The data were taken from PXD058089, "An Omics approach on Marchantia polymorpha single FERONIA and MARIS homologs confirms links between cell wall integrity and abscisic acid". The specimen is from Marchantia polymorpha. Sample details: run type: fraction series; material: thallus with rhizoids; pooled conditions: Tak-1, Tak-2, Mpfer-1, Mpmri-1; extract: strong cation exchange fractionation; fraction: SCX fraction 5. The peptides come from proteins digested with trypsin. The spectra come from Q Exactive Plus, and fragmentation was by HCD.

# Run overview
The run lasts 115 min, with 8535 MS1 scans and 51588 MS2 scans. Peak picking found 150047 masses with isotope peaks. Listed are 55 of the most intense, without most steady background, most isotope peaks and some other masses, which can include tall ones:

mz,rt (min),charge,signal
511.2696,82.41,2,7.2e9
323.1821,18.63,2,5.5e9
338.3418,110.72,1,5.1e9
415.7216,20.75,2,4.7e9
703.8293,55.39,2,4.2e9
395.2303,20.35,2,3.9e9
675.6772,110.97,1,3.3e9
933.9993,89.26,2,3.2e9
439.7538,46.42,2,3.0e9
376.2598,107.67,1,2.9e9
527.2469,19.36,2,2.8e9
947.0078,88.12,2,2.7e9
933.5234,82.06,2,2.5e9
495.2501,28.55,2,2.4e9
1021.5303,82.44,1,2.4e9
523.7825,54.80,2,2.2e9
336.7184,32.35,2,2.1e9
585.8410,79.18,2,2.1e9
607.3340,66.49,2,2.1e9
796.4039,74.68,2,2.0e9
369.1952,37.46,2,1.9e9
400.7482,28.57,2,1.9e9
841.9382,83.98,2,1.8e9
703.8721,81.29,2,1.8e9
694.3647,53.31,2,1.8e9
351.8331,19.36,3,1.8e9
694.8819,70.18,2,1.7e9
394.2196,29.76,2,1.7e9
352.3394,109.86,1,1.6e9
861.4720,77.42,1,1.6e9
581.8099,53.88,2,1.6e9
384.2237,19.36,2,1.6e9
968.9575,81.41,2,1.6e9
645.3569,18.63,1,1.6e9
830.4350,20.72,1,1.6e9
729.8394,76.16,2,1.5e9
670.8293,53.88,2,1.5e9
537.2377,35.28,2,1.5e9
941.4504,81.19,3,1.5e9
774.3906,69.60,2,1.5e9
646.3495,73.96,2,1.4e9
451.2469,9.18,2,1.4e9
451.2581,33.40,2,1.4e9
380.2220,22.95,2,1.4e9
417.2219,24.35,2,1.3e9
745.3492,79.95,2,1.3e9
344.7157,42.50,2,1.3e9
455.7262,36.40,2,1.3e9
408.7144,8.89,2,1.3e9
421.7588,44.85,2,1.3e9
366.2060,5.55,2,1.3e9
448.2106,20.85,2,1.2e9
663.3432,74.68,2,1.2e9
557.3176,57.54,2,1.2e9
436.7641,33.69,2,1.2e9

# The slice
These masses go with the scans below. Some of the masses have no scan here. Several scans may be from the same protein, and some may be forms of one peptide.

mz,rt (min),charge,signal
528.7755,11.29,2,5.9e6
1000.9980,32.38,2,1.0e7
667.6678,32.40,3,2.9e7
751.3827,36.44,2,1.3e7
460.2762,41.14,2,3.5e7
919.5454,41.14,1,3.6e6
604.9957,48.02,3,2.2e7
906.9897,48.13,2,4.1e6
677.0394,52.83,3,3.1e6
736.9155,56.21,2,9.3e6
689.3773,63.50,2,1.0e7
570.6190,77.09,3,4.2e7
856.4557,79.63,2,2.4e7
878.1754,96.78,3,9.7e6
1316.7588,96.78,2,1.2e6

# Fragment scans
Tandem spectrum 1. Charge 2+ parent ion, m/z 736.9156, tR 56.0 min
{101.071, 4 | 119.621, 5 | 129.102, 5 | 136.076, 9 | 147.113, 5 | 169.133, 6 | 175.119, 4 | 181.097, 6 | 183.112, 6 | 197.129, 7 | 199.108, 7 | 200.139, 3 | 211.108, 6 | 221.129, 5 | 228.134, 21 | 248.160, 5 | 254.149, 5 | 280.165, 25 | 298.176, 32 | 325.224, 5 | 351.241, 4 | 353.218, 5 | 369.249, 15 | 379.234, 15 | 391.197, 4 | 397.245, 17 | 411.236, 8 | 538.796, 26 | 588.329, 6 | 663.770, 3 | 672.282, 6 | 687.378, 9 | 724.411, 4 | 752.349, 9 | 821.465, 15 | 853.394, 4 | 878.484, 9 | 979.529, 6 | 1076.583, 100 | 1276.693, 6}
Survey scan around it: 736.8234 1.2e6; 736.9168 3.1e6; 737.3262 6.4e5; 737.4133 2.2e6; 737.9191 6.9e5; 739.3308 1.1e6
Suggested sequence: VPTVPTGPPPGQVAR [0.99]
From: Eukaryotic translation initiation factor 4 gamma 2 (AXG93_2145s1300, A0A176VZX5)
What each peak is:
mz,ion
175.12,y1 +R
724.41,y7
821.47,y8 +P
411.24,y8(2+)
878.48,y9 +G
979.53,y10 +T
1076.58,y11 +P
538.80,y11(2+)
588.33,y12(2+) +V
1276.69,y13 +T
687.38,y14(2+) +P
197.13,b2 +VP
298.18,b3 +T
397.25,b4 +V
280.17,b3-18
379.23,b4-18
169.13,a2
369.25,a4
181.10,PT-18 internal
199.11,PT internal
200.14,QV-28 internal
228.13,QV internal
101.07,imm Q

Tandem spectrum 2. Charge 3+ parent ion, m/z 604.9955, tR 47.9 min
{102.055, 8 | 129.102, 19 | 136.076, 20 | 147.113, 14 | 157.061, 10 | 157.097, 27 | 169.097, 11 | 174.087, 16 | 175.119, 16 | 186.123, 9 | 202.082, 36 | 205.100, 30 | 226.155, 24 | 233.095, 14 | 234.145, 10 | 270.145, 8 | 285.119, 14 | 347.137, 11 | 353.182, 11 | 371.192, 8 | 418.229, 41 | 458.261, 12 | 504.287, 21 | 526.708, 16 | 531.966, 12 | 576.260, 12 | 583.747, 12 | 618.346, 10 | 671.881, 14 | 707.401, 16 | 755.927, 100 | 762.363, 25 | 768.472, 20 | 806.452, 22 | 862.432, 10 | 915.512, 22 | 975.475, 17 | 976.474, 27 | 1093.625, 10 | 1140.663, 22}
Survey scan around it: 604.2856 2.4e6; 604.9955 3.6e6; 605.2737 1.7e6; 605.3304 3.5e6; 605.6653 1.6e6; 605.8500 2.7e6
Suggested sequence: NSTPATTPKPTVSLPSSK [0.99]
From: Eukaryotic translation initiation factor 4 gamma 2 (AXG93_2145s1300, A0A176VZX5)
What each peak is:
mz,ion
147.11,y1 +K
234.15,y2 +S
418.23,y4 +PS
618.35,y6 +SL
915.51,y9 +PTV
458.26,y9(2+)
1140.66,y11 +PK
671.88,y13(2+) +TT
707.40,y14(2+) +A
755.93,y15(2+) +P
504.29,y15(3+)
806.45,y16(2+) +T
202.08,b2 +NS
129.10,y1-18
285.12,b3-18
174.09,a2
169.10,PA internal
226.16,PK internal
270.15,TPA internal
371.19,TPAT internal

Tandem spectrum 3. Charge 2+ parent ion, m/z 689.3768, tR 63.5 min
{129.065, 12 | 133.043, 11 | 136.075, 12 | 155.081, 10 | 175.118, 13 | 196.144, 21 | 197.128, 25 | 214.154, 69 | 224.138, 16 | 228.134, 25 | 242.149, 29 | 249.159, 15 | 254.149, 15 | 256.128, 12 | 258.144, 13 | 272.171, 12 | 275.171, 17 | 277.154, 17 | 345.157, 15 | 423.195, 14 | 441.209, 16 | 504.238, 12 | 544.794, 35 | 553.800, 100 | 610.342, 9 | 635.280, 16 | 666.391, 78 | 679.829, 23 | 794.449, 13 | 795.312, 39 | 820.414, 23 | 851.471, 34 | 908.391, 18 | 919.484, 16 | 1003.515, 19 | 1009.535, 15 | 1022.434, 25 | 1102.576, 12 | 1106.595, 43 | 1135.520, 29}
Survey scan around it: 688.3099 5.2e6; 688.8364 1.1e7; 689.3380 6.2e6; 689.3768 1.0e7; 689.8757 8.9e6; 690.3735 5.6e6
Suggested sequence: ASLPGTGGAPPSIPR [0.99]
From: Eukaryotic translation initiation factor 4 gamma 2 (AXG93_2145s1300, A0A176VZX5)
What each peak is:
mz,ion
175.12,y1 +R
272.17,y2 +P
666.39,y6
794.45,y8 +GA
851.47,y9 +G
1009.54,y11 +GT
553.80,y12(2+) +P
610.34,y13(2+) +L
544.79,y12-18(2+)
254.15,b3-18
256.13,PGT internal
441.21,PGTGGA internal
Apparently also in the isolation window: QIINIC[Carbamidomethyl]MNDQK, 2+, precursor 688.84. Ions: b2 242.15, y2 275.17, y4 504.24, y5 635.28, y6 795.31, y7 908.39, y8 1022.43, y9 1135.52

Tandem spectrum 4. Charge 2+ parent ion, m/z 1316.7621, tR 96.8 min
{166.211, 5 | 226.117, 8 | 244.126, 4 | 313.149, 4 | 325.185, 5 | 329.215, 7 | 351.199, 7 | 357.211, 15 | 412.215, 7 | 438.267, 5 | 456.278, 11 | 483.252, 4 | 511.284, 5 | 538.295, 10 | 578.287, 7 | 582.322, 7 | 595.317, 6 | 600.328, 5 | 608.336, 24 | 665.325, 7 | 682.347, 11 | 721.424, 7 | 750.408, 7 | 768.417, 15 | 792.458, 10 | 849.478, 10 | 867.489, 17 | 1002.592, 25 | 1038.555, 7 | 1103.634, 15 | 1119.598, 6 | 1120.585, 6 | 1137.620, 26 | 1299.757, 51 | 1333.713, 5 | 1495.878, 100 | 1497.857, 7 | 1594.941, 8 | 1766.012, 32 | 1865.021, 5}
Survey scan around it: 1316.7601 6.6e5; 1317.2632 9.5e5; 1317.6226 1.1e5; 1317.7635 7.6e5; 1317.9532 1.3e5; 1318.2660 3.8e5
Suggested sequence: ATALVSGPAVGNVPVPVTPIAIGSLGFK [0.99]
From: Eukaryotic translation initiation factor 4 gamma 2 (AXG93_2145s1300, A0A176VZX5)
What each peak is:
mz,ion
351.20,y3 +GFK
608.34,y6 +GSL
721.42,y7 +I
792.46,y8 +A
1002.59,y10 +PI
1103.63,y11 +T
1299.76,y13 +PV
1495.88,y15 +PV
1594.94,y16 +V
1766.01,y18 +GN
244.13,b3 +ATA
357.21,b4 +L
456.28,b5 +V
600.33,b7 +SG
768.42,b9 +PA
867.49,b10 +V
1038.56,b12 +GN
1137.62,b13 +V
226.12,b3-18
438.27,b5-18
582.32,b7-18
750.41,b9-18
849.48,b10-18
1119.60,b13-18
1120.59,b13-17
329.22,a4
313.15,SGPA internal
325.19,GPAV internal
538.30,PAVGNV internal

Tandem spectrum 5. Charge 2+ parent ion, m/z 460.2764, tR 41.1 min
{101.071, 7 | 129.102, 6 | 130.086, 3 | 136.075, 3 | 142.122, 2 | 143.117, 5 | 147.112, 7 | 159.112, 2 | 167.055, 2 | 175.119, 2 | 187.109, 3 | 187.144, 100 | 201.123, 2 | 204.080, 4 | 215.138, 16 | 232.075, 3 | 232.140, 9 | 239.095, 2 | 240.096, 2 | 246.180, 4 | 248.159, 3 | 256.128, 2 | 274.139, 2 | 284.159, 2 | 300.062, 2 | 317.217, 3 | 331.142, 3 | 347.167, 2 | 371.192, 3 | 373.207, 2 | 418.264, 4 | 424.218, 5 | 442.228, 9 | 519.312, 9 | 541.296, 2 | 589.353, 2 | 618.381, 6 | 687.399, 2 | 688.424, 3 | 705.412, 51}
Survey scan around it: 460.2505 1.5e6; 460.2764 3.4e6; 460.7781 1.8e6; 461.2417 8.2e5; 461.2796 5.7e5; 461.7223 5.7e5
Suggested sequence: TLSVTTAVK [0.99]
From: Eukaryotic translation initiation factor 4 gamma 2 (AXG93_2145s1300, A0A176VZX5)
What each peak is:
mz,ion
147.11,y1 +K
246.18,y2 +V
317.22,y3 +A
418.26,y4 +T
519.31,y5 +T
618.38,y6 +V
705.41,y7 +S
215.14,b2 +TL
129.10,y1-18
130.09,y1-17
201.12,y4-17(2+)
687.40,y7-18
284.16,b3-18
187.14,a2
159.11,SV-28 internal
187.11,SV internal
256.13,TTA-18 internal
274.14,TTA internal
373.21,VTTA internal

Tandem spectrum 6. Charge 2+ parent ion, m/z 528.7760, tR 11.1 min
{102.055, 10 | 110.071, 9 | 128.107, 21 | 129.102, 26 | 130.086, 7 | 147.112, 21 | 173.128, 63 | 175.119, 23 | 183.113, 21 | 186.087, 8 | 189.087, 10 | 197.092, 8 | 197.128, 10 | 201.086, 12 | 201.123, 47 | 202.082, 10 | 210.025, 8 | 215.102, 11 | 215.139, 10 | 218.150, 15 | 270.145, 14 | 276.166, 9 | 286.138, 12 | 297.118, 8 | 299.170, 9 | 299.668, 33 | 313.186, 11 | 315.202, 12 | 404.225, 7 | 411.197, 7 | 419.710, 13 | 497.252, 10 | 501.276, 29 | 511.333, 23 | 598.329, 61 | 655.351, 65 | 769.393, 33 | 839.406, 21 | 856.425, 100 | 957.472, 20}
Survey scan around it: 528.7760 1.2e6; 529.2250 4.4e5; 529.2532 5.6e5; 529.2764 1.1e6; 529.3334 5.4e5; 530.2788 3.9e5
Suggested sequence: VTSNGPPQTR [0.99]
From: Eukaryotic translation initiation factor 4 gamma 2 (AXG93_2145s1300, A0A176VZX5)
What each peak is:
mz,ion
175.12,y1 +R
276.17,y2 +T
404.23,y3 +Q
501.28,y4 +P
598.33,y5 +P
299.67,y5(2+)
655.35,y6 +G
769.39,y7 +N
856.43,y8 +S
957.47,y9 +T
201.12,b2 +VT
839.41,y8-17
419.71,y8-18(2+)
183.11,b2-18
270.15,b3-18
173.13,a2
189.09,TS internal
202.08,SN internal

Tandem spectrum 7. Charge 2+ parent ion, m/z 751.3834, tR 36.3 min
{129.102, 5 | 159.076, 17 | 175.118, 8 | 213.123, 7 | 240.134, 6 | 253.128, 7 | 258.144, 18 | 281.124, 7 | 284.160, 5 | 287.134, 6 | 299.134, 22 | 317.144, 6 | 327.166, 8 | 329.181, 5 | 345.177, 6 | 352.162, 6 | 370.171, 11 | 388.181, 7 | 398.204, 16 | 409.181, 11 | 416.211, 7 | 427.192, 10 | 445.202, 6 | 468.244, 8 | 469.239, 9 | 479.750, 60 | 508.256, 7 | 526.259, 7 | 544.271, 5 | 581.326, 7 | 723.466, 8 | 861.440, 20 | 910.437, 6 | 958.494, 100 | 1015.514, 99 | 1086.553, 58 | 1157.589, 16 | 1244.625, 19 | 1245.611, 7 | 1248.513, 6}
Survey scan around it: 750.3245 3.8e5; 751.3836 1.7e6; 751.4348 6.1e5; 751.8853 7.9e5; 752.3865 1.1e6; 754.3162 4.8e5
Suggested sequence: SAVSAAGPPTNTSSVR [0.99]
From: Eukaryotic translation initiation factor 4 gamma 2 (AXG93_2145s1300, A0A176VZX5)
What each peak is:
mz,ion
175.12,y1 +R
861.44,y8
958.49,y9 +P
479.75,y9(2+)
1015.51,y10 +G
508.26,y10(2+)
1086.55,y11 +A
1157.59,y12 +A
1244.63,y13 +S
159.08,b2 +SA
258.14,b3 +V
345.18,b4 +S
416.21,b5 +A
544.27,b7 +AG
240.13,b3-18
327.17,b4-18
398.20,b5-18
469.24,b6-18
526.26,b7-18
287.13,SAAG internal
299.13,TNT-18 internal
317.14,TNT internal
329.18,AVSA internal

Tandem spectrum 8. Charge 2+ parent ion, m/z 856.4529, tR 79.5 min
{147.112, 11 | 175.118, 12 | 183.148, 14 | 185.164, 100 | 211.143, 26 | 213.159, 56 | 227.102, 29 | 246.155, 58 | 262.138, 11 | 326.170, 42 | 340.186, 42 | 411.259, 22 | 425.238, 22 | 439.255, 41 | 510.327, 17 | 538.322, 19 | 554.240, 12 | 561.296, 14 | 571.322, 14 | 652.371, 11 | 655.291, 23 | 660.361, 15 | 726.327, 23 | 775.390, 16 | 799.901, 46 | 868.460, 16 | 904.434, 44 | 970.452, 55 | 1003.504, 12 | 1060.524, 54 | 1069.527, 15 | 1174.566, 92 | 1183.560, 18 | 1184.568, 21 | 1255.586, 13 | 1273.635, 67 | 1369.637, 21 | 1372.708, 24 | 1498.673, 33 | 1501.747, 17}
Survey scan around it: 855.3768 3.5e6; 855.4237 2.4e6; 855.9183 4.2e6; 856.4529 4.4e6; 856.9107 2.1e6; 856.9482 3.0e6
Suggested sequence: LPEVVNGVEDVTVDAR [0.90]
From: Eukaryotic translation initiation factor 4 gamma 2 (AXG93_2145s1300, A0A176VZX5)
What each peak is:
mz,ion
175.12,y1 +R
246.16,y2 +A
561.30,y5 +TVD
660.36,y6 +V
775.39,y7 +D
904.43,y8 +E
1003.50,y9 +V
1060.52,y10 +G
1174.57,y11 +N
1273.64,y12 +V
1372.71,y13 +V
1501.75,y14 +E
799.90,y15(2+) +P
211.14,b2 +LP
340.19,b3 +E
439.26,b4 +V
538.32,b5 +V
183.15,a2
411.26,a4
510.33,a5
227.10,PE internal
326.17,PEV internal
425.24,PEVV internal
Apparently also in the isolation window: VIENANVIMATYEDK, 2+, precursor 855.42. Ions: y1 147.11, b2 213.16, y2 262.14, y4 554.24, y5 655.29, y6 726.33, y8 970.45, y10 1183.56

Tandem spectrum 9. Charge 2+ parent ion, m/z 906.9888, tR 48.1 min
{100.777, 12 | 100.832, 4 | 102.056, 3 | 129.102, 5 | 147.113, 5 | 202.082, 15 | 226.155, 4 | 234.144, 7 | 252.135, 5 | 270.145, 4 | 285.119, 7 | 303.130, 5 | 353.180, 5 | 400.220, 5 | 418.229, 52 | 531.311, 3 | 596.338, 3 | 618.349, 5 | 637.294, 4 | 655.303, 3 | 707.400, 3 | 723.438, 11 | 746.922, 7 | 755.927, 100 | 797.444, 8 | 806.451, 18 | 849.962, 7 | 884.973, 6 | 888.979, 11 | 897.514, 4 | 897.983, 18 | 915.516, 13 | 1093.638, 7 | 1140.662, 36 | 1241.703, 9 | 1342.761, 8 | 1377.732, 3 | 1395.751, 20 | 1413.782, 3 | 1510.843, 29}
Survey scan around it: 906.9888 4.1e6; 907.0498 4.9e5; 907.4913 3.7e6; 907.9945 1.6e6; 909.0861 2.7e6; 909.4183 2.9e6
The same neutral mass as scan 2, at another charge and at about the same time. The peaks in common include scan 2's y2, y4, y6, y9, y11, y14(2+), y15(2+) and y16(2+).
Suggested sequence: NSTPATTPKPTVSLPSSK [0.99]
From: Eukaryotic translation initiation factor 4 gamma 2 (AXG93_2145s1300, A0A176VZX5)
What each peak is:
mz,ion
147.11,y1 +K
234.14,y2 +S
418.23,y4 +PS
531.31,y5 +L
618.35,y6 +S
915.52,y9 +PTV
1140.66,y11 +PK
1241.70,y12 +T
1342.76,y13 +T
1413.78,y14 +A
707.40,y14(2+)
1510.84,y15 +P
755.93,y15(2+)
806.45,y16(2+) +T
849.96,y17(2+) +S
202.08,b2 +NS
303.13,b3 +T
1395.75,b14
129.10,y1-18
400.22,y4-18
897.51,y9-18
746.92,y15-18(2+)
797.44,y16-18(2+)
285.12,b3-18
655.30,b7-18
1377.73,b14-18
897.98,precursor-18(2+)
226.16,PK internal
252.14,TPA-18 internal
270.15,TPA internal
596.34,PATTPK internal

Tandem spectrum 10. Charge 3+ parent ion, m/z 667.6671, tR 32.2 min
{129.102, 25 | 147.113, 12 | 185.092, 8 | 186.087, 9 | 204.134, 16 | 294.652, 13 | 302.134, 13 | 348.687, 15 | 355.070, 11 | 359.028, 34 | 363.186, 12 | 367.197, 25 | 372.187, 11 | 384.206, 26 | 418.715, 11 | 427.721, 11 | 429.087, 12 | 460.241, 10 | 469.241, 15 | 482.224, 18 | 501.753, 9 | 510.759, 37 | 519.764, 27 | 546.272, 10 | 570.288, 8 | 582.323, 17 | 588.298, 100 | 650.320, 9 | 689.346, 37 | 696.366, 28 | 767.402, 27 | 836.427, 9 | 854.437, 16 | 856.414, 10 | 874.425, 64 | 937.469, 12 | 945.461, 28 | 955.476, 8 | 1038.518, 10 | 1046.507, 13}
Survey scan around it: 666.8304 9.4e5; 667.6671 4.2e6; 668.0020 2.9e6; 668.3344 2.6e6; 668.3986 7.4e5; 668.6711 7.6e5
Suggested sequence: KGDAPINASTTAGQTPGASEK [0.99]
From: Eukaryotic translation initiation factor 4 gamma 2 (AXG93_2145s1300, A0A176VZX5)
What each peak is:
mz,ion
147.11,y1 +K
363.19,y3 +SE
588.30,y6 +PGA
294.65,y6(2+)
689.35,y7 +T
874.43,y9 +GQ
945.46,y10 +A
1046.51,y11 +T
372.19,b4
469.24,b5 +P
582.32,b6 +I
696.37,b7 +N
348.69,b7(2+)
767.40,b8 +A
384.21,b8(2+)
854.44,b9 +S
427.72,b9(2+)
955.48,b10 +T
129.10,y1-18
570.29,y6-18
856.41,y9-18
836.43,b9-18
418.72,b9-18(2+)
937.47,b10-18
1038.52,b11-18
519.76,b11-18(2+)
186.09,NA internal

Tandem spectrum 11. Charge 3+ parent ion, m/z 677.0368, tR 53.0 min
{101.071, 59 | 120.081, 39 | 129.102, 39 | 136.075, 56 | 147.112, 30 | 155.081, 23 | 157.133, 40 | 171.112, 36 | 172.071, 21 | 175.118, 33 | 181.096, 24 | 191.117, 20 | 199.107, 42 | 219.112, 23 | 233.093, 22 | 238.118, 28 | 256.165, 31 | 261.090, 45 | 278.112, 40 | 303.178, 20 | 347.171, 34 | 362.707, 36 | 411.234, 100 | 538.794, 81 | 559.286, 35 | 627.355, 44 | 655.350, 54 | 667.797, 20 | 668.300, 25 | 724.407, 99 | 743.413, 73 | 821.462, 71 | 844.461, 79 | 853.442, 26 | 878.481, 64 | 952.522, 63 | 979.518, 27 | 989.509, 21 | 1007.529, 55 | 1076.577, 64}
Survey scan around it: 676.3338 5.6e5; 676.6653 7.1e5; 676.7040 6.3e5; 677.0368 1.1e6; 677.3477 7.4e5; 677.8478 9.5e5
Suggested sequence: GNAANKVPTVPTGPPPGQVAR at M+1 [0.99]
From: Eukaryotic translation initiation factor 4 gamma 2 (AXG93_2145s1300, A0A176VZX5)
What each peak is:
mz,ion
175.12,y1 +R
627.36,y6
724.41,y7 +P
362.71,y7(2+)
821.46,y8 +P
411.23,y8(2+)
878.48,y9 +G
1076.58,y11 +PT
538.79,y11(2+)
172.07,b2 +GN
655.35,b7
853.44,b9 +PT
952.52,b10 +V
155.08,GP internal
171.11,VA internal
181.10,PT-18 internal
199.11,PT internal
101.07,imm Q

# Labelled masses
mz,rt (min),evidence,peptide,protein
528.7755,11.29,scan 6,VTSNGPPQTR,Eukaryotic translation initiation factor 4 gamma 2 (A0A176VZX5)
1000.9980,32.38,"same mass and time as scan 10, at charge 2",KGDAPINASTTAGQTPGASEK,Eukaryotic translation initiation factor 4 gamma 2 (A0A176VZX5)
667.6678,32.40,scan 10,KGDAPINASTTAGQTPGASEK,Eukaryotic translation initiation factor 4 gamma 2 (A0A176VZX5)
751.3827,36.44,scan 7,SAVSAAGPPTNTSSVR,Eukaryotic translation initiation factor 4 gamma 2 (A0A176VZX5)
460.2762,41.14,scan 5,TLSVTTAVK,Eukaryotic translation initiation factor 4 gamma 2 (A0A176VZX5)
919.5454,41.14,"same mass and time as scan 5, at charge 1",TLSVTTAVK,Eukaryotic translation initiation factor 4 gamma 2 (A0A176VZX5)
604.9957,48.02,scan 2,NSTPATTPKPTVSLPSSK,Eukaryotic translation initiation factor 4 gamma 2 (A0A176VZX5)
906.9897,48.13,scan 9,NSTPATTPKPTVSLPSSK,Eukaryotic translation initiation factor 4 gamma 2 (A0A176VZX5)
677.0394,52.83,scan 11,GNAANKVPTVPTGPPPGQVAR at M+1,Eukaryotic translation initiation factor 4 gamma 2 (A0A176VZX5)
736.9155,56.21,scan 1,VPTVPTGPPPGQVAR,Eukaryotic translation initiation factor 4 gamma 2 (A0A176VZX5)
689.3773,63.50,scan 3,ASLPGTGGAPPSIPR,Eukaryotic translation initiation factor 4 gamma 2 (A0A176VZX5)
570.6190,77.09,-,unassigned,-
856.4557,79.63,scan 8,LPEVVNGVEDVTVDAR,Eukaryotic translation initiation factor 4 gamma 2 (A0A176VZX5)
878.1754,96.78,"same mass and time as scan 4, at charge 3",ATALVSGPAVGNVPVPVTPIAIGSLGFK,Eukaryotic translation initiation factor 4 gamma 2 (A0A176VZX5)
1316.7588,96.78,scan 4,ATALVSGPAVGNVPVPVTPIAIGSLGFK,Eukaryotic translation initiation factor 4 gamma 2 (A0A176VZX5)

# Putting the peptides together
- Scans 1, 2, 3, 4, 5, 6, 7, 8, 9, 10 and 11: 10 peptides of Eukaryotic translation initiation factor 4 gamma 2 (AXG93_2145s1300, A0A176VZX5). These scans cover residues 161-175, 276-296, 570-579, 620-635, 731-758, 824-841, 915-935, 1063-1071 and 1145-1160 of its 2629 residues.